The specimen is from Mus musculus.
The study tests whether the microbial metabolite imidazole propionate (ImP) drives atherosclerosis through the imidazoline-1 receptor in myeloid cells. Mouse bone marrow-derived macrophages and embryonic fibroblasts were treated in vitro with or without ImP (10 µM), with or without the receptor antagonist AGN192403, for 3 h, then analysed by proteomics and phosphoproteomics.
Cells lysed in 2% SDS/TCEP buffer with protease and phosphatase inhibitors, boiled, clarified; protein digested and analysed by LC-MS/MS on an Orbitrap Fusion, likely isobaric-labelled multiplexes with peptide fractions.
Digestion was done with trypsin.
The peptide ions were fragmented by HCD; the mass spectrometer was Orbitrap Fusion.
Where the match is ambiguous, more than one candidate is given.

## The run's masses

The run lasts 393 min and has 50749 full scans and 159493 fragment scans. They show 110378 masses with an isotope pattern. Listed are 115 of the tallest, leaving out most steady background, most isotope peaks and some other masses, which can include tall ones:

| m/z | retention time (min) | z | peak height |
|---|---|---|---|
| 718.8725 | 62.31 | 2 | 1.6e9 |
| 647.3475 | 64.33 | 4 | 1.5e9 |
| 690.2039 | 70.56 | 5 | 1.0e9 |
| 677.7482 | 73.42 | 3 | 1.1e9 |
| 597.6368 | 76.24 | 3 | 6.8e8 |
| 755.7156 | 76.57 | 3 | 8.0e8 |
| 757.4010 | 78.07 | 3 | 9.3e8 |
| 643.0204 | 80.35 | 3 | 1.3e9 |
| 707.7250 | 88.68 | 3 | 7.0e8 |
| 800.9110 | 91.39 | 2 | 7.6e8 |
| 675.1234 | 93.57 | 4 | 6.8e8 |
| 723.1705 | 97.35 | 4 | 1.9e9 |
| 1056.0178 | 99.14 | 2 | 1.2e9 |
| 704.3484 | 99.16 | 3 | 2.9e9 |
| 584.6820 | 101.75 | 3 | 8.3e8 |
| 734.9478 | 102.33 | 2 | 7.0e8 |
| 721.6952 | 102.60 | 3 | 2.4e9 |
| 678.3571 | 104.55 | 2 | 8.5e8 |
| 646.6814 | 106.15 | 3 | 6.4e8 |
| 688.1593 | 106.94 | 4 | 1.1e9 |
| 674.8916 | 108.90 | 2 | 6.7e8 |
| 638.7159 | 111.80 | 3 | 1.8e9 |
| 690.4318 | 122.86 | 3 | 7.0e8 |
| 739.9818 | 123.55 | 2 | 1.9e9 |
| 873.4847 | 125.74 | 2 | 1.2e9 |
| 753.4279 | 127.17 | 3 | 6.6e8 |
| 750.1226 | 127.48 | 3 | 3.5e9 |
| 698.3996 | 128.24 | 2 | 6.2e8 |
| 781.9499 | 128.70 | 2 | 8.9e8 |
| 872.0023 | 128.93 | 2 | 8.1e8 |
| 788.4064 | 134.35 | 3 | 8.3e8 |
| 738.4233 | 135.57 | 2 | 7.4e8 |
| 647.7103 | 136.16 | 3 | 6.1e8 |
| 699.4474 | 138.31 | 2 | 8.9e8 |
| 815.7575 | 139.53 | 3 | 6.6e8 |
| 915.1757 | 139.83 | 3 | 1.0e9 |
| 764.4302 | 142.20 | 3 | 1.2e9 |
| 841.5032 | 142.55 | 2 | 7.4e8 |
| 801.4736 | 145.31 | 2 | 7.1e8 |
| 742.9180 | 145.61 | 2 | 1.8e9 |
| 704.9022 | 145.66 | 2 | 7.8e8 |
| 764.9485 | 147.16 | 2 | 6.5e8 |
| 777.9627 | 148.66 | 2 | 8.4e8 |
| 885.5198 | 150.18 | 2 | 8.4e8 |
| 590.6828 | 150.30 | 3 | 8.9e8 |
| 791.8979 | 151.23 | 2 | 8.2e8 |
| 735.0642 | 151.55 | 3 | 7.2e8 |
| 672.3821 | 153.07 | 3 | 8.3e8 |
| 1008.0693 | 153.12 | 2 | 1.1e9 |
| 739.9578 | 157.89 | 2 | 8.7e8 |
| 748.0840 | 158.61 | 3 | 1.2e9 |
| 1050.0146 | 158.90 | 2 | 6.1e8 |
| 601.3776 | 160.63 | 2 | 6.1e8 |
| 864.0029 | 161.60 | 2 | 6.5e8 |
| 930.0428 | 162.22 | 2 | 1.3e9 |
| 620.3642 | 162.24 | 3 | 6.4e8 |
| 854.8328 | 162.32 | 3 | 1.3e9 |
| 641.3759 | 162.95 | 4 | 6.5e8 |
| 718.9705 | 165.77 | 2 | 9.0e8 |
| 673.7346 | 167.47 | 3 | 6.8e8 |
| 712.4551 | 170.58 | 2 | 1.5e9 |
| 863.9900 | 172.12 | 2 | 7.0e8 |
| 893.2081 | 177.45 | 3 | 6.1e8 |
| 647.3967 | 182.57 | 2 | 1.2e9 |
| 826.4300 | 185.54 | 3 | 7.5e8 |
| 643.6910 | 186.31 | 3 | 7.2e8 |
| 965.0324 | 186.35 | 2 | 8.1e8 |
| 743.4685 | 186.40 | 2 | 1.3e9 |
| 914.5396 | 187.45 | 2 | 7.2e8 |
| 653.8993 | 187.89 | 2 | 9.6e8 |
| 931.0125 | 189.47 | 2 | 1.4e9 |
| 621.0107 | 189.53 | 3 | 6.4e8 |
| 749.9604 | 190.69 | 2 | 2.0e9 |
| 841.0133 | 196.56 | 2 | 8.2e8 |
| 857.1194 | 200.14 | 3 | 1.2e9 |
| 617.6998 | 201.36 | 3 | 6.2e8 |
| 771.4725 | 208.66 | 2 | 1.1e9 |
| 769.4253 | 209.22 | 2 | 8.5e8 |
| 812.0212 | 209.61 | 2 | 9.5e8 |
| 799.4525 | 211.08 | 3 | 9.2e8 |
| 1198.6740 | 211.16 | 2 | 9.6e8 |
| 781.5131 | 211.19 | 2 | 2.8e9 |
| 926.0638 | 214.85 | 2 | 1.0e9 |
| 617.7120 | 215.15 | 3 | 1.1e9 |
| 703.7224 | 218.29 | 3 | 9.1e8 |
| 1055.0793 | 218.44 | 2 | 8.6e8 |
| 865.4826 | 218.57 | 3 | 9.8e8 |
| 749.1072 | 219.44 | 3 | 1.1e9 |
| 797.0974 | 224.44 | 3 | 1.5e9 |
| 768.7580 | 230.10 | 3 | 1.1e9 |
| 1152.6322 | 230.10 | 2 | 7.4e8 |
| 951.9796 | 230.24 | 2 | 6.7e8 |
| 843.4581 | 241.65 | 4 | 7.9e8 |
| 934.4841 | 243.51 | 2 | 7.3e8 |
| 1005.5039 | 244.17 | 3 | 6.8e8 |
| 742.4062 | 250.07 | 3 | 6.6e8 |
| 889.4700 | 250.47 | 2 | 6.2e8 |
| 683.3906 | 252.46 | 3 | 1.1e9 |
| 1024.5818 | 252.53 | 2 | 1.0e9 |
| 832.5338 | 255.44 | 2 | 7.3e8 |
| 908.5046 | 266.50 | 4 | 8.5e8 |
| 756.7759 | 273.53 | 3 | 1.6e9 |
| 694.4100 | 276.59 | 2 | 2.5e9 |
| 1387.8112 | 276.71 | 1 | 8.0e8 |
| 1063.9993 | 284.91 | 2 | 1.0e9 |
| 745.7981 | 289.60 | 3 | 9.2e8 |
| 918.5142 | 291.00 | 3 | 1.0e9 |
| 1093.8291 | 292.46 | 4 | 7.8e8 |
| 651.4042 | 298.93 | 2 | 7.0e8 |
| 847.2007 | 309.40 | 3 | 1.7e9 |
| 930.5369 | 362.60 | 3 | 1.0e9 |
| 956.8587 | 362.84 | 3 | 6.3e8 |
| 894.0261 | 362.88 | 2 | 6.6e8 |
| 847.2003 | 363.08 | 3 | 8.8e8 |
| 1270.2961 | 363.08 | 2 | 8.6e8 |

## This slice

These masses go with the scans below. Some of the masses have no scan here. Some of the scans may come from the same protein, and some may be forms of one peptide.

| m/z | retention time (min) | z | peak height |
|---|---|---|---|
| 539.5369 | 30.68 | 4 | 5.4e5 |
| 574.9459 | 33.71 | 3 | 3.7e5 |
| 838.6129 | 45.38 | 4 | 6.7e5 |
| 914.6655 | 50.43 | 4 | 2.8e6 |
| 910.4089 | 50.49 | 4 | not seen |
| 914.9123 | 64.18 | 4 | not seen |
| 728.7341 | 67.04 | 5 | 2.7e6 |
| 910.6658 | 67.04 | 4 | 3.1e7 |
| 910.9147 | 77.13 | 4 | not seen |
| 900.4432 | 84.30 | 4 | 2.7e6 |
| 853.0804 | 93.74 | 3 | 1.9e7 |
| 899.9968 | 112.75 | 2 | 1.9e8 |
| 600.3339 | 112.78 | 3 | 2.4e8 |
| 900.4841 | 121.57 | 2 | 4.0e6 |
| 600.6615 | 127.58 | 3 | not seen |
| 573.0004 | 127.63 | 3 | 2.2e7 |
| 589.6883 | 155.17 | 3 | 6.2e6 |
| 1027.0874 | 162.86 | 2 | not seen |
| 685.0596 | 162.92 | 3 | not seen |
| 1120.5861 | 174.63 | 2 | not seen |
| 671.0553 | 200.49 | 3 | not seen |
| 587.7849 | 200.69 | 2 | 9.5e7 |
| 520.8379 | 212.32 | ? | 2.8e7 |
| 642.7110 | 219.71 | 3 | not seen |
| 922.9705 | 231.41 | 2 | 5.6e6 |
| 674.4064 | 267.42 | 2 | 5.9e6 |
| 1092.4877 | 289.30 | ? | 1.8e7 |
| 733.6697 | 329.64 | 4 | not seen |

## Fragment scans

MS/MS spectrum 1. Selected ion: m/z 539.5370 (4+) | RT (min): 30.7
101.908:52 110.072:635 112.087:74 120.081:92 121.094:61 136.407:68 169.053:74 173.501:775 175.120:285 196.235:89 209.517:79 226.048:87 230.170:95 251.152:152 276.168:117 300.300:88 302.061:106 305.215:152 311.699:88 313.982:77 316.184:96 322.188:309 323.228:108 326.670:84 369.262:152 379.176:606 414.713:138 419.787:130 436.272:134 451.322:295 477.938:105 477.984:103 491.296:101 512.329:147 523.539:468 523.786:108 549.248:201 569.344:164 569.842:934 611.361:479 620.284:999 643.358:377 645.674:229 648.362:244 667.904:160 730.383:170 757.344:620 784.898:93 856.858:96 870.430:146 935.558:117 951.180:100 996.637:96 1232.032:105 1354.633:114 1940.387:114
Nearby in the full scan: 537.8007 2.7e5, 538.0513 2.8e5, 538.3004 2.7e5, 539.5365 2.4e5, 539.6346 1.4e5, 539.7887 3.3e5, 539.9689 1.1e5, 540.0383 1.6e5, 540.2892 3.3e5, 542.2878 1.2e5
Interpreted peaks: 175.12 is y1 +R | 549.25 is y4 +ENM | 620.28 is y5 +A | 757.34 is y6 +H | 379.18 is y6++ | 870.43 is y7 +I | 369.26 is b1++ +(+304.21)-K(+304.21) | 419.79 is b2++ +T | 512.33 is b4++ +AN | 569.84 is b5++ +D | 643.36 is b6++ +M(+15.99) | 523.54 is parent-CH4SO++++ | 251.15 is internal IH | 322.19 is internal IHA | 110.07 is immonium H | 112.09 is immonium R-NH3 | 305.22 is cleaved tag | 523.79 is parent-CH4SO++++ isotope
First choice: (+304.21)-K(+304.21)TANDM(+15.99)IHAENMR
Confidence: confident, 99%
From: Moesin (Msn, P26041)

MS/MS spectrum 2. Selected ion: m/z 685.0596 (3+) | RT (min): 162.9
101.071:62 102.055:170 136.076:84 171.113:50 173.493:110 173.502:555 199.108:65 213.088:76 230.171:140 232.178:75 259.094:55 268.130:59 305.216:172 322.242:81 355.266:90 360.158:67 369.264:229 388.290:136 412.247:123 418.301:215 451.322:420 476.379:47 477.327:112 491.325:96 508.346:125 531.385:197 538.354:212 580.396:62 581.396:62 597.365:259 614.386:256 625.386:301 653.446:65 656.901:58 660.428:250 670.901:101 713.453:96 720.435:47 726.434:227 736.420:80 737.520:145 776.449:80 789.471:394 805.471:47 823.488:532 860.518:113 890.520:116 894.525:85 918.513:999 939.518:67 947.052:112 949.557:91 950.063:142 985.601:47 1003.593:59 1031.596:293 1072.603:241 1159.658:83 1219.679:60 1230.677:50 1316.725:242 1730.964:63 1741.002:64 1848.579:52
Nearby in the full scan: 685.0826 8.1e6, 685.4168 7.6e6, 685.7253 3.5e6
Interpreted peaks: 451.32 is y1 +K(+304.21) | 538.35 is y2 +S | 625.39 is y3 +S | 726.43 is y4 +T | 823.49 is y5 +P | 412.25 is y5++ | 894.53 is y6 +A | 418.30 is b1 +(+304.21)-L | 531.39 is b2 +L | 660.43 is b3 +E | 789.47 is b4 +E | 918.51 is b5 +E | 1031.60 is b6 +I | 1159.66 is b7 +Q | 805.47 is y5-H2O | 890.52 is a5 | 171.11 is internal PT-CO | 199.11 is internal PT | 259.09 is internal EE | 101.07 is immonium Q | 102.06 is immonium E | 305.22 is cleaved tag
First choice: (+304.21)-LLEEEIQAPTSSK(+304.21)
Confidence: confident, 99%
From: RNA polymerase II-associated factor 1 homolog (Paf1, Q8K2T8)
Another precursor seems to contribute: (+304.21)-K(+304.21)PFPDFVYK(+304.21), charge 3, m/z 685.08; its peaks: 614.39 is y2 | 713.45 is y3 | 860.52 is y4 | 1072.60 is y6 | 1219.68 is y7 | 1316.73 is y8

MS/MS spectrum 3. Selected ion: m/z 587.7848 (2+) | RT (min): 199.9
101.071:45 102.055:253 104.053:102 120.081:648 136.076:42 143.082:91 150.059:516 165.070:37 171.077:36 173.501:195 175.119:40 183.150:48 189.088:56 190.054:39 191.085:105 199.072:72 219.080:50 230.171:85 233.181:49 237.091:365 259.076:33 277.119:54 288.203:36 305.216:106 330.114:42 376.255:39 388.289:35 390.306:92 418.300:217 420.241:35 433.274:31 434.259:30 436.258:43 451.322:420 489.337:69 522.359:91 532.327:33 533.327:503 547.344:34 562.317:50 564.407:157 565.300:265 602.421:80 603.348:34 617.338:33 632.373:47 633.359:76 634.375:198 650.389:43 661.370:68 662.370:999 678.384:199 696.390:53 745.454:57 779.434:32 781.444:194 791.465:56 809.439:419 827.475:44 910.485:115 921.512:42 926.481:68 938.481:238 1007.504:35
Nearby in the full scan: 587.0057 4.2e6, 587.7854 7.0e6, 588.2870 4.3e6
Interpreted peaks: 150.06 is y1 +M | 237.09 is y2 +S | 418.30 is b1 +(+304.21)-I | 533.33 is b2 +D | 662.37 is b3 +E | 809.44 is b4 +F | 938.48 is b5 +E | 219.08 is y2-H2O | 1007.50 is b6-H2O | 390.31 is a1 | 634.38 is a3 | 781.44 is a4 | 910.49 is a5 | 277.12 is internal EF | 102.06 is immonium E | 104.05 is immonium M | 120.08 is immonium F | 305.22 is cleaved tag
First choice: (+304.21)-IDEFESM
Confidence: fairly confident, 95%
From: Moesin (Msn, P26041) (or a close relative)

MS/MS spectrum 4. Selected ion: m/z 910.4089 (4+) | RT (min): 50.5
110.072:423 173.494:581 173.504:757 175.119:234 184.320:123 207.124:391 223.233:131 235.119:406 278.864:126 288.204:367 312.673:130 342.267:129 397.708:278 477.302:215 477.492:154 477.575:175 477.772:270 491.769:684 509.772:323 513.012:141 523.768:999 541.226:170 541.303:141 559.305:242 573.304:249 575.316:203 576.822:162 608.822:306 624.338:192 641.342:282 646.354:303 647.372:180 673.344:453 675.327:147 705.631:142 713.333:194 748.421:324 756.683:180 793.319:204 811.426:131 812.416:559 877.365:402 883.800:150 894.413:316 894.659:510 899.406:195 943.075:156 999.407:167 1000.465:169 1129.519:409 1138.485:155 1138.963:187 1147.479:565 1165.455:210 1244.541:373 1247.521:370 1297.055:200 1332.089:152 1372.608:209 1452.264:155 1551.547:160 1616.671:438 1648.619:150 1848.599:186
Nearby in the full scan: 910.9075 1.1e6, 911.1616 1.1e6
Interpreted peaks: 175.12 is y1 +R | 288.20 is y2 +L | 575.32 is y5 +SAE | 646.35 is y6 +A | 1000.47 is y10 | 1129.52 is y11 +E | 1244.54 is y12 +D | 1372.61 is y13 +Q | 1616.67 is y15 +DE | 877.37 is y16++ +H | 1147.48 is y21++ | 1247.52 is y23++ +AE | 1297.06 is y24++ +V | 943.08 is y26+++ +PH | 477.30 is b2 +(+304.21)-TA | 624.34 is b3 +M(+15.99) | 812.42 is b5 +ST | 523.77 is b7++ +PH | 573.30 is b8++ +V | 608.82 is b9++ +A | 673.34 is b10++ +E | 713.33 is b17+++ | 1138.96 is y21-NH3++ | 647.37 is b4-CH4SO | 748.42 is b5-CH4SO | 894.41 is parent-CH4SO++++ | 207.12 is internal PH-CO | 235.12 is internal PH | 541.23 is internal PAENE | 110.07 is immonium H | 894.66 is parent-CH4SO++++ isotope
First choice: (+304.21)-TAM(+15.99)STPHVAEPAENEHDEQDEN(-17.03)GAEASAELR
Confidence: leaning, 70%
Not ruled out: something else [doubtful, 30%]
From: Moesin (Msn, P26041), if the peptide is right

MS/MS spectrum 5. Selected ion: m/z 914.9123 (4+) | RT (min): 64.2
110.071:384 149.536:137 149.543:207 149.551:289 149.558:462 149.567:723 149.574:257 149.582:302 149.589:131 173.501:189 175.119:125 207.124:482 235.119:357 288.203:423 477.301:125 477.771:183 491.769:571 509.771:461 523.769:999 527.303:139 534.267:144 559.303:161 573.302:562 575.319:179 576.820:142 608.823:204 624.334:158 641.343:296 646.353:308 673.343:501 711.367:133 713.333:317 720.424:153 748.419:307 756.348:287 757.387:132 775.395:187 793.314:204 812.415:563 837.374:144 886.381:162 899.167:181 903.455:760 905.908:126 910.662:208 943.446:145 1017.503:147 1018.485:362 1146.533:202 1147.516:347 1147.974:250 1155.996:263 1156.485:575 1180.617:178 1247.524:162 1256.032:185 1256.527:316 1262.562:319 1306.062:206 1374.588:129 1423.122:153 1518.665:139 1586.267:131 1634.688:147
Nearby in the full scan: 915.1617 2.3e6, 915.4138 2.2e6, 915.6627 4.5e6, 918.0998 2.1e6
Interpreted peaks: 175.12 is y1 +R | 288.20 is y2 +L | 575.32 is y5 +SAE | 646.35 is y6 +A | 775.40 is y7 +E | 903.46 is y9 +GA | 1018.49 is y10 +N(+0.98) | 1147.52 is y11 +E | 1262.56 is y12 +D | 1634.69 is y15 +DEQ | 886.38 is y16++ +H | 1156.49 is y21++ | 1256.53 is y23++ +AE | 1306.06 is y24++ +V | 1374.59 is y25++ +H | 1423.12 is y26++ +P | 477.30 is b2 +(+304.21)-TA | 624.33 is b3 +M(+15.99) | 711.37 is b4 +S | 812.42 is b5 +T | 523.77 is b7++ +PH | 573.30 is b8++ +V | 608.82 is b9++ +A | 673.34 is b10++ +E | 757.39 is b12++ +PA | 943.45 is b15++ +ENE | 713.33 is b17+++ +HD | 756.35 is b18+++ +E | 837.37 is b20+++ +QD | 1147.97 is y21-NH3++ | 1247.52 is y23-H2O++ | 748.42 is b5-CH4SO | 910.66 is parent-NH3++++ | 207.12 is internal PH-CO | 235.12 is internal PH | 534.27 is internal PHVAE | 110.07 is immonium H
First choice: (+304.21)-TAM(+15.99)STPHVAEPAENEHDEQDEN(+0.98)GAEASAELR
Confidence: confident, 98%
From: Moesin (Msn, P26041)

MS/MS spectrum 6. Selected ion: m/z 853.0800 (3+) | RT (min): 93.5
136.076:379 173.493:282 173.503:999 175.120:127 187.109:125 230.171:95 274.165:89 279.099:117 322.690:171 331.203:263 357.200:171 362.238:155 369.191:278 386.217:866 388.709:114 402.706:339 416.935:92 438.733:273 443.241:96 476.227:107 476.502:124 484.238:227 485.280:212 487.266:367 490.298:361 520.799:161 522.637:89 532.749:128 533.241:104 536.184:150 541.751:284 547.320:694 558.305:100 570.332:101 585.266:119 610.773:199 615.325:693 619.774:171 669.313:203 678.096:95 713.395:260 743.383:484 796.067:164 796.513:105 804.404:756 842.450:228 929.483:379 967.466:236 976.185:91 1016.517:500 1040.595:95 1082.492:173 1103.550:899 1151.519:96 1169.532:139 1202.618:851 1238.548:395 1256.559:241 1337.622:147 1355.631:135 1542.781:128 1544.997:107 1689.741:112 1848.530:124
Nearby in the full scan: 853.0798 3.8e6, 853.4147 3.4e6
Interpreted peaks: 175.12 is y1 +R | 386.22 is y4 +PGG | 487.27 is y5 +T | 558.31 is y6 +A | 615.33 is y7 +G | 743.38 is y8 +Q | 842.45 is y9 +V | 929.48 is y10 +S | 1016.52 is y11 +S | 1103.55 is y12 +S | 1202.62 is y13 +V | 362.24 is b1 +(+304.21)-G | 490.30 is b2 +Q | 547.32 is b3 +G | 804.40 is b5 +PC(+57.02) | 967.47 is b6 +Y | 1082.49 is b7 +D | 1169.53 is b8 +S | 1256.56 is b9 +S | 1355.63 is b10 +V | 369.19 is y4-NH3 | 1151.52 is b8-H2O | 1238.55 is b9-H2O | 1337.62 is b10-H2O | 187.11 is internal SV | 279.10 is internal YD | 536.18 is internal PC(+57.02)YD | 136.08 is immonium Y
First choice: (+304.21)-GQGPC(+57.02)YDSSVVSSSVQGATPGGR
Confidence: confident, 99%
From: Envelope polyprotein (env, A0A345IT93)

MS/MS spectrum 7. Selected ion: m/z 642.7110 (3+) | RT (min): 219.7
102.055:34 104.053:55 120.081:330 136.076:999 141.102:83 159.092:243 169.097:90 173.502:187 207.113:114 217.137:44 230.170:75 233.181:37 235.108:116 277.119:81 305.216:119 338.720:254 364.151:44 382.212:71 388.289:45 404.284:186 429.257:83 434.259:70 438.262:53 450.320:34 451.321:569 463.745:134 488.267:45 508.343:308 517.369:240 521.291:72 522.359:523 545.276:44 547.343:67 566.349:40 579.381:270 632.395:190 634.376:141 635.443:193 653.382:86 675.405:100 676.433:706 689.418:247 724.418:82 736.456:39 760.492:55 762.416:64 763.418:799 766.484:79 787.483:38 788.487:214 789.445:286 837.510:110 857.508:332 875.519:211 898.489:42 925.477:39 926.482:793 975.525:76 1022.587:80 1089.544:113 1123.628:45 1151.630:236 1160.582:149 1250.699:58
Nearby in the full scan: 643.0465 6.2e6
Interpreted peaks: 451.32 is y1 +K(+304.21) | 508.34 is y2 +G | 579.38 is y3 +A | 676.43 is y4 +P | 338.72 is y4++ | 404.28 is b1 +(+304.21)-V | 517.37 is b2 +L | 632.40 is b3 +N(+0.98) | 689.42 is b4 +G | 788.49 is b5 +V | 875.52 is b6 +S | 1022.59 is b7 +F | 1151.63 is b8 +E | 1250.70 is b9 +V | 857.51 is b6-H2O | 760.49 is a5 | 364.15 is internal SFE | 102.06 is immonium E | 120.08 is immonium F | 305.22 is cleaved tag
First choice: (+304.21)-VLN(+0.98)GVSFEVPAGK(+304.21)
Confidence: confident, 99%
From: Iron-sulfur clusters transporter ABCB7, mitochondrial (Abcb7, Q61102)

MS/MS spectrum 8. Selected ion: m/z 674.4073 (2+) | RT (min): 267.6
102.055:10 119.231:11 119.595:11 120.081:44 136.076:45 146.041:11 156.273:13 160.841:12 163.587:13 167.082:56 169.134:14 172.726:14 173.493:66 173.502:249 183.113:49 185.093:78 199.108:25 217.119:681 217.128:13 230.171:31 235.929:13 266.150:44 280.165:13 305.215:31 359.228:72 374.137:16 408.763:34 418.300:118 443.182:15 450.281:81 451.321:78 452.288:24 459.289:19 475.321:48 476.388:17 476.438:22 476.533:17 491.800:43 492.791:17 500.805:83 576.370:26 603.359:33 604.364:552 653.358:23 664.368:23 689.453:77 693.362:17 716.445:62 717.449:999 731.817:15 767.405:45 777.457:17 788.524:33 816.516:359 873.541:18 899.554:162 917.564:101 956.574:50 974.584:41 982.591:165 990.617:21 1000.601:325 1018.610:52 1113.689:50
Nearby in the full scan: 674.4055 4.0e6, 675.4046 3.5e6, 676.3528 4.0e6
Interpreted peaks: 217.12 is y2 +PT | 418.30 is b1 +(+304.21)-L | 475.32 is b2 +G | 604.36 is b3 +E | 717.45 is b4 +I | 816.52 is b5 +V | 917.56 is b6 +T | 1018.61 is b7 +T | 102.06 is y1-H2O | 199.11 is y2-H2O | 899.55 is b6-H2O | 1000.60 is b7-H2O | 1113.69 is b8-H2O | 576.37 is a3 | 689.45 is a4 | 788.52 is a5 | 990.62 is a7 | 305.22 is cleaved tag
First choice: (+304.21)-LGEIVTTIPT
Confidence: confident, 99%
From: ADP-ribosylation factor 1 (Arf1, P84078) (or a close relative)

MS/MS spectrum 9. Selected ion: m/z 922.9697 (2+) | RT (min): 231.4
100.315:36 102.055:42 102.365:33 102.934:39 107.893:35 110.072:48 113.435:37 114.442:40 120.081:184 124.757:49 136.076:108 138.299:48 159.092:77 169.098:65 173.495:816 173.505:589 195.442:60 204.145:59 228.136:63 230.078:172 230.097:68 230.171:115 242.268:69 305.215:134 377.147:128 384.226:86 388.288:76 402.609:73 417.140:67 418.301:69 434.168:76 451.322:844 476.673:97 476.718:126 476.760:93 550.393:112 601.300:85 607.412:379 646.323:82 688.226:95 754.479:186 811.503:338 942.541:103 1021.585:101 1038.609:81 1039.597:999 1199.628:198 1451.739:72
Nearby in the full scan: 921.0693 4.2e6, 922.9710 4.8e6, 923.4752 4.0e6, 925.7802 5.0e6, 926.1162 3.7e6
Interpreted peaks: no assignments
First choice: unknown

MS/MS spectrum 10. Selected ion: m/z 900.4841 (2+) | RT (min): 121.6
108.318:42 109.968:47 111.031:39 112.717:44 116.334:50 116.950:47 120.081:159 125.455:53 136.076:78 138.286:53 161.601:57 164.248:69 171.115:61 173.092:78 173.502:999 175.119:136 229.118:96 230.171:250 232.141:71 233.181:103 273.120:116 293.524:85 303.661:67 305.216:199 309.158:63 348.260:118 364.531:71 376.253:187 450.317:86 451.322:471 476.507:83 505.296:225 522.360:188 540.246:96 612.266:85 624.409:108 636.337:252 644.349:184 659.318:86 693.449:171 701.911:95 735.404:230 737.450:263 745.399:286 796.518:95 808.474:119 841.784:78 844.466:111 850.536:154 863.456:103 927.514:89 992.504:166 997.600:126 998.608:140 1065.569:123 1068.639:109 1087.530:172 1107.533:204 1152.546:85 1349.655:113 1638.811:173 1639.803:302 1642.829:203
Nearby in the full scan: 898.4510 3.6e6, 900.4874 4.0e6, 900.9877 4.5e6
Interpreted peaks: 451.32 is y1 +K(+304.21) | 693.45 is y3 +LE | 808.47 is y4 +D | 1065.57 is y6 +QE | 376.25 is b1 +(+304.21)-A | 505.30 is b2 +Q(+0.98) | 636.34 is b3 +M | 735.40 is b4 +V | 863.46 is b5 +Q | 992.50 is b6 +E | 1107.53 is b7 +D | 1349.66 is b9 +LE | 348.26 is a1 | 305.22 is cleaved tag
First choice: (+304.21)-AQ(+0.98)MVQEDLEK(+304.21)
Confidence: confident, 99%
From: Moesin (Msn, P26041)

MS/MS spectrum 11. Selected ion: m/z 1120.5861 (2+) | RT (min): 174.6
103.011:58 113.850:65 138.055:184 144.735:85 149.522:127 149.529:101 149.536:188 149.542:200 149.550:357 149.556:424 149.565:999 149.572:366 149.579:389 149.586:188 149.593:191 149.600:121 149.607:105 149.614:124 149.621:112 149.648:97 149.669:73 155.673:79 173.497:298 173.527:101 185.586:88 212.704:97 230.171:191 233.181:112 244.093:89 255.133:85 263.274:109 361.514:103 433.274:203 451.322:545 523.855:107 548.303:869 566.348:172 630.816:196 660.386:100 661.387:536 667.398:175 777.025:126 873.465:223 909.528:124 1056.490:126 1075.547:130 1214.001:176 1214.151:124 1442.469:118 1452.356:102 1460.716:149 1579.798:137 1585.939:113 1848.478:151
Interpreted peaks: 451.32 is y1 +K(+304.21) | 566.35 is y2 +D | 667.40 is y3 +T | 909.53 is y5 +EI | 1579.80 is y12 | 433.27 is b1 +(+304.21)-Q | 548.30 is b2 +D | 661.39 is b3 +L | 873.47 is b5 +PN(+0.98) | 1075.55 is b7 +AM | 1460.72 is b11
First choice: (+304.21)-QDLPN(+0.98)AMNAAEITDK(+304.21)
Confidence: confident, 98%
From: ADP-ribosylation factor 1 (Arf1, P84078) (or a close relative)

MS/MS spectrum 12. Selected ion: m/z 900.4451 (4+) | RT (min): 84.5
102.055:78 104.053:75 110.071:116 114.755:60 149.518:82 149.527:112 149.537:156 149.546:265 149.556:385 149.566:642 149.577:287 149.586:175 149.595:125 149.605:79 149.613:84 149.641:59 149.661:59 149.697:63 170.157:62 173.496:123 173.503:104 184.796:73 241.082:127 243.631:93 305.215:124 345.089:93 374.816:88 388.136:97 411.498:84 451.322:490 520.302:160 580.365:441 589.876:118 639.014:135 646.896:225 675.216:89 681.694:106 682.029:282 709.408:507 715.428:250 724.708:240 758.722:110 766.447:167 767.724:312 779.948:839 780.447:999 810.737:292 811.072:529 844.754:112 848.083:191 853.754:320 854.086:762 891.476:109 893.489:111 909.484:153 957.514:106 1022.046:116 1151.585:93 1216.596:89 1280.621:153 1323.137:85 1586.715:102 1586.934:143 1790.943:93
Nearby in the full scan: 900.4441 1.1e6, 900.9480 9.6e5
Interpreted peaks: 451.32 is y1 +K(+304.21) | 580.37 is y2 +E | 709.41 is y3 +E | 780.45 is y4 +A | 909.48 is y5 +E | 589.88 is b5++ | 646.90 is b6++ +N | 715.43 is b7++ +H | 779.95 is b8++ +E | 520.30 is b8+++ | 957.51 is b11++ +PEE | 1022.05 is b12++ +E | 681.69 is b12+++ | 724.71 is b13+++ +E | 767.72 is b14+++ +E | 810.74 is b15+++ +E | 853.75 is b16+++ +E | 891.48 is y5-H2O | 388.14 is internal EEE | 102.06 is immonium E | 104.05 is immonium M | 110.07 is immonium H | 305.22 is cleaved tag | 811.07 is b15+++ isotope | 854.09 is b16+++ isotope
First choice: (+304.21)-K(+304.21)AQLENHEPEEEEEEEMEAEEK(+304.21)
Confidence: confident, 99%
From: RNA polymerase II-associated factor 1 homolog (Paf1, Q8K2T8)

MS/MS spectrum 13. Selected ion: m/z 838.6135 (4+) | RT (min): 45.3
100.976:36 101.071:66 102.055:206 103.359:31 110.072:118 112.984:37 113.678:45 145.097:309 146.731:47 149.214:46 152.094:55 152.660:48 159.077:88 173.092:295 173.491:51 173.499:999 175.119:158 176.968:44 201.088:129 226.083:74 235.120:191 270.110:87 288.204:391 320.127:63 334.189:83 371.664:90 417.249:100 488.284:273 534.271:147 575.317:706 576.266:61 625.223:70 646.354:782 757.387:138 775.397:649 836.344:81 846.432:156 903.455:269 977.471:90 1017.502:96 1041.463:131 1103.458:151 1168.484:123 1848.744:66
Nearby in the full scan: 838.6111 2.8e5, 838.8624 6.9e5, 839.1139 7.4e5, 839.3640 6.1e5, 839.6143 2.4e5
Against scan 5, the neutral mass is about 305.20 Da lighter. The peaks in common include scan 5's y1, y2, y5, y6, y7 and y9.
Interpreted peaks: 175.12 is y1 +R | 288.20 is y2 +L | 417.25 is y3 +E | 488.28 is y4 +A | 575.32 is y5 +S | 646.35 is y6 +A | 775.40 is y7 +E | 846.43 is y8 +A | 903.46 is y9 +G | 1017.50 is y10 +N | 173.09 is b2 +TA | 320.13 is b3 +M(+15.99) | 371.66 is b7++ | 1041.46 is b10 +VAE | 1103.46 is b20++ | 757.39 is y7-H2O | 977.47 is b10-CH4SO | 145.10 is a2 | 159.08 is internal AS | 201.09 is internal AE | 235.12 is internal PH | 334.19 is internal PHV | 534.27 is internal PHVAE | 101.07 is immonium Q | 102.06 is immonium E | 110.07 is immonium H
First choice: TAM(+15.99)STPHVAEPAENEHDEQDENGAEASAELR
Confidence: confident, 98%
From: Moesin (Msn, P26041)

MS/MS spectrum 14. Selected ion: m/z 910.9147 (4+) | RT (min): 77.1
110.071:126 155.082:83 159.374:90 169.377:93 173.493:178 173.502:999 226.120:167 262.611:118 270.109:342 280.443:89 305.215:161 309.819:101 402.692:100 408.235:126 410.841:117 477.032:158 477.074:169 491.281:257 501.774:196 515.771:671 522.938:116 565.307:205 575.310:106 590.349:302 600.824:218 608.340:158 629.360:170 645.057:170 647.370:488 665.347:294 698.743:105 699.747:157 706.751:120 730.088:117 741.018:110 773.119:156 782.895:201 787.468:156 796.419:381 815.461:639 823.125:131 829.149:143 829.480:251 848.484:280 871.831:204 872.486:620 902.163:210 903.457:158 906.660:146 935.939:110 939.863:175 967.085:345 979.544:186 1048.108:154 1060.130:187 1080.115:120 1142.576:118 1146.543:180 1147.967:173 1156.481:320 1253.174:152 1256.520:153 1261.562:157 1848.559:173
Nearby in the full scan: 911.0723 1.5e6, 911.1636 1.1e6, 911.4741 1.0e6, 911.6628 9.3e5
Compared with scan 5, this peptide measures about 15.99 Da lighter. The peaks in common include that scan's y5, y9, y21++ and y23++. Shifted by that mass, divided by the ion's charge: scan 5's b3 to 608.34, b5 to 796.42, b7++ to 515.77, b8++ to 565.31, b9++ to 600.82.
Interpreted peaks: 575.31 is y5 | 903.46 is y9 | 1146.54 is y11 +EN | 1261.56 is y12 +D | 1156.48 is y21++ | 1256.52 is y23++ +AE | 608.34 is b3 +(+304.21)-TAM | 796.42 is b5 +ST | 515.77 is b7++ +PH | 565.31 is b8++ +V | 600.82 is b9++ +A | 665.35 is b10++ +E | 935.94 is b15++ | 1147.97 is y21-NH3++ | 906.66 is parent-NH3++++ | 110.07 is immonium H | 305.22 is cleaved tag
First choice: (+304.21)-TAMSTPHVAEPAEN(+0.98)EHDEQDENGAEASAELR
Confidence: leaning, 75%
Not ruled out: (+304.21)-TAMSTPHVAEPAENEHDEQ(+0.98)DENGAEASAELR [doubtful, 5%]; something else [doubtful, 20%]
The doubt is over which residue is modified.
From: Moesin (Msn, P26041), if the peptide is right

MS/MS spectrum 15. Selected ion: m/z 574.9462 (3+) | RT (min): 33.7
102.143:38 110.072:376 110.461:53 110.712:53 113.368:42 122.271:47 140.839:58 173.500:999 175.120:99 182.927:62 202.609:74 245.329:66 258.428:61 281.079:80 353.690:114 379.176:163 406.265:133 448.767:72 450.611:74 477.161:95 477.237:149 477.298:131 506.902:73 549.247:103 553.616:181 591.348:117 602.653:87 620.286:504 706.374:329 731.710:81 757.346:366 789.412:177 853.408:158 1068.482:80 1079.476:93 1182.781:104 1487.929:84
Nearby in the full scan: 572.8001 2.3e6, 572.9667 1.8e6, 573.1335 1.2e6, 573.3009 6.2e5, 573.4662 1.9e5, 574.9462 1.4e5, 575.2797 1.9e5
Relative to scan 1, this peptide measures about 432.30 Da lighter. Recurring here: scan 1's y1, y4, y5, y6 and y6++.
Interpreted peaks: 175.12 is y1 +R | 549.25 is y4 +ENM | 620.29 is y5 +A | 757.35 is y6 +H | 379.18 is y6++ | 406.27 is b1 +(+304.21)-T | 477.30 is b2 +A | 591.35 is b3 +N | 706.37 is b4 +D | 853.41 is b5 +M(+15.99) | 789.41 is b5-CH4SO | 553.62 is parent-CH4SO+++ | 110.07 is immonium H
First choice: (+304.21)-TANDM(+15.99)IHAENMR
Confidence: confident, 99%
From: Moesin (Msn, P26041)

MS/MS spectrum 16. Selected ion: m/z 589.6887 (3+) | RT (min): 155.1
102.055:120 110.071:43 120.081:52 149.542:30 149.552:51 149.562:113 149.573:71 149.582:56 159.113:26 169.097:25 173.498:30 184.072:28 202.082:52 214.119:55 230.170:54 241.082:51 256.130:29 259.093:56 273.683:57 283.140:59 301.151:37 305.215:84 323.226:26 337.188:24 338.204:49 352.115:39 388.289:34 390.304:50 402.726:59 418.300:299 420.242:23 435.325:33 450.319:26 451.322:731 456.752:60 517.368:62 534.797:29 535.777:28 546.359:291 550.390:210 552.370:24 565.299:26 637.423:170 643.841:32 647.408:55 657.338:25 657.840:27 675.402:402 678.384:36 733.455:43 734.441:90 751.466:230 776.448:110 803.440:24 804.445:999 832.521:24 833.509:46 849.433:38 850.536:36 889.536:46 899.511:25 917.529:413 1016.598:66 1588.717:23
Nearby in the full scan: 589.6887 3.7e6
Interpreted peaks: 451.32 is y1 +K(+304.21) | 550.39 is y2 +V | 637.42 is y3 +S | 751.47 is y4 +N | 850.54 is y5 +V | 418.30 is b1 +(+304.21)-L | 546.36 is b2 +Q | 675.40 is b3 +E | 804.45 is b4 +E | 917.53 is b5 +I | 1016.60 is b6 +V | 733.46 is y4-H2O | 734.44 is y4-NH3 | 832.52 is y5-H2O | 833.51 is y5-NH3 | 899.51 is b5-H2O | 390.30 is a1 | 647.41 is a3 | 776.45 is a4 | 889.54 is a5 | 184.07 is internal NS-H2O | 202.08 is internal NS | 214.12 is internal VN | 241.08 is internal EE-H2O | 259.09 is internal EE | 283.14 is internal VNS-H2O | 301.15 is internal VNS | 102.06 is immonium E | 305.22 is cleaved tag
First choice: (+304.21)-LQEEIVNSVK(+304.21)
Confidence: confident, 99%
From: Iron-sulfur clusters transporter ABCB7, mitochondrial (Abcb7, Q61102)

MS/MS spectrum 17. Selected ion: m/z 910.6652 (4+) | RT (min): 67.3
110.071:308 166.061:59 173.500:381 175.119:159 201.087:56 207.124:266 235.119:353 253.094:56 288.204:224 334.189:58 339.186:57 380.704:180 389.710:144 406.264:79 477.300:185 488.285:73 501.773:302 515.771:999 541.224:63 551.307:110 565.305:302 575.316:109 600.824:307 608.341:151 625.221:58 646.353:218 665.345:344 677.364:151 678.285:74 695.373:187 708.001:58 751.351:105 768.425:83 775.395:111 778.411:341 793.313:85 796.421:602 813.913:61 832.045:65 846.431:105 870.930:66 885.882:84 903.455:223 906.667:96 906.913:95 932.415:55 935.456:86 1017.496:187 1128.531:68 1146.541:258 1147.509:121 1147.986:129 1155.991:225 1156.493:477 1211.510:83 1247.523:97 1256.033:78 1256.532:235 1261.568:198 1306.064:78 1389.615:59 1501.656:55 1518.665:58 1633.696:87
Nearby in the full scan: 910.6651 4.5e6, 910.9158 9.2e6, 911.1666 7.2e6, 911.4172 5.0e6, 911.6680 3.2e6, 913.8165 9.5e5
Compared with scan 13, the neutral mass is about 288.21 Da heavier. Recurring here: scan 13's y2, y4, y5, y6, y7, y8, y9 and y10. Moved by the same mass, divided by the ion's charge: scan 13's b3 to 608.34, b7++ to 515.77.
Interpreted peaks: 175.12 is y1 +R | 288.20 is y2 +L | 488.29 is y4 +AE | 575.32 is y5 +S | 646.35 is y6 +A | 775.40 is y7 +E | 846.43 is y8 +A | 903.46 is y9 +G | 1017.50 is y10 +N | 1146.54 is y11 +E | 1261.57 is y12 +D | 1389.62 is y13 +Q | 1518.67 is y14 +E | 1633.70 is y15 +D | 885.88 is y16++ +H | 1155.99 is y21++ | 1256.03 is y23++ +AE | 406.26 is b1 +(+304.21)-T | 477.30 is b2 +A | 608.34 is b3 +M | 695.37 is b4 +S | 796.42 is b5 +T | 515.77 is b7++ +PH | 565.31 is b8++ +V | 600.82 is b9++ +A | 665.35 is b10++ +E | 813.91 is b13++ +PAE | 870.93 is b14++ +N | 935.46 is b15++ +E | 708.00 is b17+++ +HD | 832.05 is b20+++ +EQD | 1128.53 is y11-H2O | 1501.66 is y14-NH3 | 1211.51 is y22-H2O++ | 1247.52 is y23-NH3++ | 677.36 is b4-H2O | 778.41 is b5-H2O | 768.43 is a5 | 201.09 is internal AE | 207.12 is internal PH-CO | 235.12 is internal PH | 253.09 is internal HD | 334.19 is internal PHV | 541.22 is internal PAENE | 678.29 is internal PAENEH | 110.07 is immonium H | 1156.49 is y21++ isotope
First choice: (+304.21)-TAMSTPHVAEPAENEHDEQDENGAEASAELR
Confidence: confident, 99%
From: Moesin (Msn, P26041)

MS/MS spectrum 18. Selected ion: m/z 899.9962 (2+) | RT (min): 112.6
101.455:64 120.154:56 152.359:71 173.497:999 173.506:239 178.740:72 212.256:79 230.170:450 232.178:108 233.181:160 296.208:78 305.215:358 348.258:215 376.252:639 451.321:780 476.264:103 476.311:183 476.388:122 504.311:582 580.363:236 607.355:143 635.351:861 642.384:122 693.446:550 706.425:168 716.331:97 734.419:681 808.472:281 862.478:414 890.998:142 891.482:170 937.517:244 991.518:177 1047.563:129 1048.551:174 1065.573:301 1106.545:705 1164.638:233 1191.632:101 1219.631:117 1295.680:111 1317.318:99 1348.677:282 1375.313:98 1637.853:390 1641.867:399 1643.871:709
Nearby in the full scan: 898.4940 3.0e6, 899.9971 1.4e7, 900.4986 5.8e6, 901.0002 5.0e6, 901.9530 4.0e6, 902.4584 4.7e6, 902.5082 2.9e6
Against scan 10, this peptide measures about 0.98 Da lighter. Shared peaks include scan 10's b1, y1, y3, y4 and y6. Shifted by that mass: scan 10's b2 to 504.31, b3 to 635.35, b4 to 734.42, b5 to 862.48, b6 to 991.52.
Interpreted peaks: 451.32 is y1 +K(+304.21) | 580.36 is y2 +E | 693.45 is y3 +L | 808.47 is y4 +D | 937.52 is y5 +E | 1065.57 is y6 +Q | 1164.64 is y7 +V | 1295.68 is y8 +M | 376.25 is b1 +(+304.21)-A | 504.31 is b2 +Q | 635.35 is b3 +M | 734.42 is b4 +V | 862.48 is b5 +Q | 991.52 is b6 +E | 1106.55 is b7 +D | 1219.63 is b8 +L | 1348.68 is b9 +E | 1047.56 is y6-H2O | 1048.55 is y6-NH3 | 348.26 is a1 | 476.31 is a2 | 607.36 is a3 | 706.43 is a4 | 1191.63 is a8 | 891.00 is parent-H2O++ | 891.48 is parent-NH3++ | 305.22 is cleaved tag
First choice: (+304.21)-AQMVQEDLEK(+304.21)
Confidence: confident, 99%
From: Moesin (Msn, P26041)

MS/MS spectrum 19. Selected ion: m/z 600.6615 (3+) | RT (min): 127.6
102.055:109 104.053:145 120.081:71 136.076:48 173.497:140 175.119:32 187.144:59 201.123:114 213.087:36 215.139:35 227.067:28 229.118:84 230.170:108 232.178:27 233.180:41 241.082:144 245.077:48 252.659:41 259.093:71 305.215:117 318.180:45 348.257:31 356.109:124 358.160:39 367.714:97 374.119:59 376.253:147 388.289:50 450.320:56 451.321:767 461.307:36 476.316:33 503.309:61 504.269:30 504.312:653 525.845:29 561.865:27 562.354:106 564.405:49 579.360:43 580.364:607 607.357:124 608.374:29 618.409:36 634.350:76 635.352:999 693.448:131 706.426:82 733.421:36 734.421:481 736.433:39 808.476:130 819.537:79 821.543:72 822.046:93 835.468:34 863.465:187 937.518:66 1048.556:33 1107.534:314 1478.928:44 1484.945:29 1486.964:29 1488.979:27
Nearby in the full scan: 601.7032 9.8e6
Same neutral mass as scan 10, at another charge, but 6 min later. A modification may sit on another residue here, which would move the fragments between the two sites. The peaks in common include that scan's b1, b5, b7, y1, y3 and y4.
Interpreted peaks: 451.32 is y1 +K(+304.21) | 580.36 is y2 +E | 693.45 is y3 +L | 808.48 is y4 +D | 937.52 is y5 +E | 376.25 is b1 +(+304.21)-A | 504.31 is b2 +Q | 635.35 is b3 +M | 734.42 is b4 +V | 863.47 is b5 +Q(+0.98) | 1107.53 is b7 +ED | 562.35 is y2-H2O | 1048.56 is y6-H2O | 348.26 is a1 | 476.32 is a2 | 607.36 is a3 | 706.43 is a4 | 835.47 is a5 | 201.12 is internal VQ(+0.98)-CO | 227.07 is internal ED-H2O | 229.12 is internal VQ(+0.98) | 241.08 is internal Q(+0.98)E-H2O | 245.08 is internal ED | 259.09 is internal Q(+0.98)E | 356.11 is internal Q(+0.98)ED-H2O | 358.16 is internal VQ(+0.98)E | 374.12 is internal Q(+0.98)ED | 102.06 is immonium E | 104.05 is immonium M | 305.22 is cleaved tag
First choice: (+304.21)-AQMVQ(+0.98)EDLEK(+304.21)
Confidence: confident, 99%
From: Moesin (Msn, P26041)

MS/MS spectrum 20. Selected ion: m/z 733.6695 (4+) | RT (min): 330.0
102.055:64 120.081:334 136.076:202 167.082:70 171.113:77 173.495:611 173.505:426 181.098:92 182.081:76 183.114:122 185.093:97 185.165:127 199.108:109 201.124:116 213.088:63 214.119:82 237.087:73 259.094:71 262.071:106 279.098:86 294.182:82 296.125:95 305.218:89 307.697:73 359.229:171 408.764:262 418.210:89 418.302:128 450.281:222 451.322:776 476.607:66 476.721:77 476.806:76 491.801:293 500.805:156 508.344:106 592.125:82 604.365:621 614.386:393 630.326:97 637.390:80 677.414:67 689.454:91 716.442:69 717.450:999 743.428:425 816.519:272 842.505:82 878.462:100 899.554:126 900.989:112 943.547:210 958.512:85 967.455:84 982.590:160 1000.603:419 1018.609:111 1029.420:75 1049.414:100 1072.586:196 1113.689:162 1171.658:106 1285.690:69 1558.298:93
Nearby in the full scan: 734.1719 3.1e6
Against scan 8, this peptide measures about 1583.85 Da heavier. The peaks in common include scan 8's b1, b3, b4, b5 and b7.
Interpreted peaks: 451.32 is y1 +K(+304.21) | 614.39 is y2 +Y | 307.70 is y2++ | 743.43 is y3 +E | 842.51 is y4 +V | 943.55 is y5 +T | 1072.59 is y6 +E | 1171.66 is y7 +V | 1285.69 is y8 +N | 900.99 is y13++ | 418.30 is b1 +(+304.21)-L | 604.37 is b3 +GE | 717.45 is b4 +I | 816.52 is b5 +V | 1018.61 is b7 +TT | 899.55 is b6-H2O | 1000.60 is b7-H2O | 1113.69 is b8-H2O | 689.45 is a4 | 171.11 is internal IG | 181.10 is internal PT-H2O | 183.11 is internal VT-H2O | 199.11 is internal PT | 201.12 is internal VT | 214.12 is internal NV | 418.21 is internal GFNV | 630.33 is internal PTIGFN | 102.06 is immonium E | 120.08 is immonium F | 136.08 is immonium Y | 305.22 is cleaved tag
First choice: (+304.21)-LGEIVTTIPTIGFNVETVEYK(+304.21)
Confidence: confident, 99%
From: ADP-ribosylation factor 1 (Arf1, P84078) (or a close relative)

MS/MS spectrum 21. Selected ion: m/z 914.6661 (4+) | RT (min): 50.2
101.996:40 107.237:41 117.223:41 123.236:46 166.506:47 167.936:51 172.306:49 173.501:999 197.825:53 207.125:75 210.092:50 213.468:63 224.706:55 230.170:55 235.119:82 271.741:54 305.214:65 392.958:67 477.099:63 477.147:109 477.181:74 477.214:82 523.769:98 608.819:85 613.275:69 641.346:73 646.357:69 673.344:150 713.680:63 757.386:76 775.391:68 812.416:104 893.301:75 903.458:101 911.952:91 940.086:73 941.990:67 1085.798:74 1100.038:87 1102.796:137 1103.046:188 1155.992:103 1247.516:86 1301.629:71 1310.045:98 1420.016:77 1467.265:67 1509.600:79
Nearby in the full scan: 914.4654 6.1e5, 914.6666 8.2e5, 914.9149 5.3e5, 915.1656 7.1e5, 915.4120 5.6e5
Against scan 13, this peptide measures about 304.21 Da heavier. Shared peaks include that scan's y6, y7 and y9. Shifted by that mass, divided by the ion's charge: that scan's b7++ to 523.77.
Interpreted peaks: 646.36 is y6 | 775.39 is y7 +E | 903.46 is y9 +GA | 1155.99 is y21++ | 812.42 is b5 | 523.77 is b7++ +PH | 608.82 is b9++ +VA | 673.34 is b10++ +E | 757.39 is b12++ +PA | 1247.52 is y23-NH3++ | 305.21 is cleaved tag
First choice: (+304.21)-TAM(+15.99)STPHVAEPAENEHDEQDENGAEASAELR
Confidence: fairly confident, 90%
From: Moesin (Msn, P26041)

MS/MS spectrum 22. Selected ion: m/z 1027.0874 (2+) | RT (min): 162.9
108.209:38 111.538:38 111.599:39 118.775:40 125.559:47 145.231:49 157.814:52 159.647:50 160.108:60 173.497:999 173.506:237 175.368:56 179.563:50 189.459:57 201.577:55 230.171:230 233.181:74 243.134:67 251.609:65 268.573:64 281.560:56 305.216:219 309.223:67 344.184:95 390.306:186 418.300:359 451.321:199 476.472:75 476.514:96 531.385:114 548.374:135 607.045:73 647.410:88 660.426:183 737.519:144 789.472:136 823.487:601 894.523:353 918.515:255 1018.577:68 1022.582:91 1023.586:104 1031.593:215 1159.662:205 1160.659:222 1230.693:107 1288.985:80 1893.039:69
The same neutral mass as scan 2, in a different charge state and at about the same time. Recurring here: scan 2's b3, b4, b5, b6, b7, y1, y5 and y6.
Interpreted peaks: 451.32 is y1 +K(+304.21) | 823.49 is y5 | 894.52 is y6 +A | 1022.58 is y7 +Q | 418.30 is b1 +(+304.21)-L | 531.39 is b2 +L | 660.43 is b3 +E | 789.47 is b4 +E | 918.52 is b5 +E | 1031.59 is b6 +I | 1159.66 is b7 +Q | 1230.69 is b8 +A | 390.31 is a1 | 1018.58 is parent-NH3++ | 243.13 is internal LE | 305.22 is cleaved tag | 1023.59 is y7 isotope | 1160.66 is b7 isotope
First choice: (+304.21)-LLEEEIQAPTSSK(+304.21)
Confidence: confident, 99%
From: RNA polymerase II-associated factor 1 homolog (Paf1, Q8K2T8)

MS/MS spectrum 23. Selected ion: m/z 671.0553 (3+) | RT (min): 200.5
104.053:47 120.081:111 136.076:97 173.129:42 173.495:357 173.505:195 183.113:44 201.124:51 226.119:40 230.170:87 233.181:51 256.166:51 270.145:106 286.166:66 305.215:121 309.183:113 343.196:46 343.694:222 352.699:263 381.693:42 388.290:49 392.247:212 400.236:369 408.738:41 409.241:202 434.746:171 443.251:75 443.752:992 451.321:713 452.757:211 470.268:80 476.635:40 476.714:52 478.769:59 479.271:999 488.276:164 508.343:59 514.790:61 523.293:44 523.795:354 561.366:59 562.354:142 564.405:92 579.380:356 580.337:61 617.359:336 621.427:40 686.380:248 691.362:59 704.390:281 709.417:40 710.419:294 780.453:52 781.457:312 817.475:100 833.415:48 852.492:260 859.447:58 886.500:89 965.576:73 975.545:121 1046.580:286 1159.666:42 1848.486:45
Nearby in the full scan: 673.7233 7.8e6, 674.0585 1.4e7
Interpreted peaks: 451.32 is y1 +K(+304.21) | 579.38 is y2 +Q | 710.42 is y3 +M | 781.46 is y4 +A | 852.49 is y5 +A | 965.58 is y6 +I | 392.25 is b1 +(+304.21)-S | 617.36 is b3 +PQ | 704.39 is b4 +S | 817.48 is b5 +L | 975.55 is b7 +SA | 1046.58 is b8 +A | 1159.67 is b9 +I | 561.37 is y2-H2O | 562.35 is y2-NH3 | 686.38 is b4-H2O | 886.50 is b6-H2O | 256.17 is internal AAI | 343.20 is internal LSAA | 104.05 is immonium M | 305.22 is cleaved tag
First choice: (+304.21)-SPQSLSAAIAAMQK(+304.21)
Confidence: confident, 99%
From: Matrix metalloproteinase-14 (Mmp14, P53690)

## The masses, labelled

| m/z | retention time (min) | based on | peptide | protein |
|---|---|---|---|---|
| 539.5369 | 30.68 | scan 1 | (+304.21)-K(+304.21)TANDM(+15.99)IHAENMR | Msn |
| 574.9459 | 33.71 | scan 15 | (+304.21)-TANDM(+15.99)IHAENMR | Msn |
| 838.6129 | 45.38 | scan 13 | TAM(+15.99)STPHVAEPAENEHDEQDENGAEASAELR | Msn |
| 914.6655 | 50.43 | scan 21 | (+304.21)-TAM(+15.99)STPHVAEPAENEHDEQDENGAEASAELR | Msn |
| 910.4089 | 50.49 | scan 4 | (+304.21)-TAM(+15.99)STPHVAEPAENEHDEQDEN(-17.03)GAEASAELR (uncertain) | Msn, if the peptide is right |
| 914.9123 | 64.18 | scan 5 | (+304.21)-TAM(+15.99)STPHVAEPAENEHDEQDEN(+0.98)GAEASAELR | Msn |
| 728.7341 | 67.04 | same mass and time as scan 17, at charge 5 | (+304.21)-TAMSTPHVAEPAENEHDEQDENGAEASAELR | Msn |
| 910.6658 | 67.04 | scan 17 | (+304.21)-TAMSTPHVAEPAENEHDEQDENGAEASAELR | Msn |
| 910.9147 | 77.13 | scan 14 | (+304.21)-TAMSTPHVAEPAEN(+0.98)EHDEQDENGAEASAELR (uncertain) | Msn, if the peptide is right |
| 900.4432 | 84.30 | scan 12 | (+304.21)-K(+304.21)AQLENHEPEEEEEEEMEAEEK(+304.21) | Paf1 |
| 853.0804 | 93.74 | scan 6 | (+304.21)-GQGPC(+57.02)YDSSVVSSSVQGATPGGR | env |
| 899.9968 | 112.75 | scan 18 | (+304.21)-AQMVQEDLEK(+304.21) | Msn |
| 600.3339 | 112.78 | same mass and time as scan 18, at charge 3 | (+304.21)-AQMVQEDLEK(+304.21) | Msn |
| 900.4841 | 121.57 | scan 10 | (+304.21)-AQ(+0.98)MVQEDLEK(+304.21) | Msn |
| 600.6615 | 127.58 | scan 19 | (+304.21)-AQMVQ(+0.98)EDLEK(+304.21) | Msn |
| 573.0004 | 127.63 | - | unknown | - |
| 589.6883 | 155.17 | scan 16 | (+304.21)-LQEEIVNSVK(+304.21) | Abcb7 |
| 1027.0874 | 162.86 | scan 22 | (+304.21)-LLEEEIQAPTSSK(+304.21) | Paf1 |
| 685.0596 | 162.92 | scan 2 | (+304.21)-LLEEEIQAPTSSK(+304.21) | Paf1 |
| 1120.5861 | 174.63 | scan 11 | (+304.21)-QDLPN(+0.98)AMNAAEITDK(+304.21) | Arf1 (or a close relative) |
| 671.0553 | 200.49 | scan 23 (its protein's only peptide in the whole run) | (+304.21)-SPQSLSAAIAAMQK(+304.21) | Mmp14 (rests on one peptide) |
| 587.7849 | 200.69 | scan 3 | (+304.21)-IDEFESM | Msn (or a close relative) |
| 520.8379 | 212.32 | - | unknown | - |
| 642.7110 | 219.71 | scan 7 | (+304.21)-VLN(+0.98)GVSFEVPAGK(+304.21) | Abcb7 |
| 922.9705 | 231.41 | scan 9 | unknown | - |
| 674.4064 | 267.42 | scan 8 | (+304.21)-LGEIVTTIPT | Arf1 (or a close relative) |
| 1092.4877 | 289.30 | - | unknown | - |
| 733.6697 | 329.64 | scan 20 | (+304.21)-LGEIVTTIPTIGFNVETVEYK(+304.21) | Arf1 (or a close relative) |

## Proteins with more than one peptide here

- Scans 1, 3, 5, 10, 13, 15, 17, 18, 19 and 21: 5 peptides of Moesin (Msn, P26041). These scans cover residues 449-458, 465-495, 538-550 and 571-577 of its 577 residues. 1 of the peptides could also come from a close relative. Scans 4 and 14 may belong here too.
- Scans 2, 12 and 22: 2 peptides of RNA polymerase II-associated factor 1 homolog (Paf1, Q8K2T8). These scans cover residues 107-119 and 368-389 of its 535 residues.
- Scans 7 and 16: 2 peptides of Iron-sulfur clusters transporter ABCB7, mitochondrial (Abcb7, Q61102). These scans cover residues 487-499 and 736-745 of its 752 residues.
- Scans 8, 11 and 20: 3 peptides of ADP-ribosylation factor 1 (Arf1, P84078). These scans cover residues 39-59 and 128-142 of its 181 residues. Each could also come from a close relative.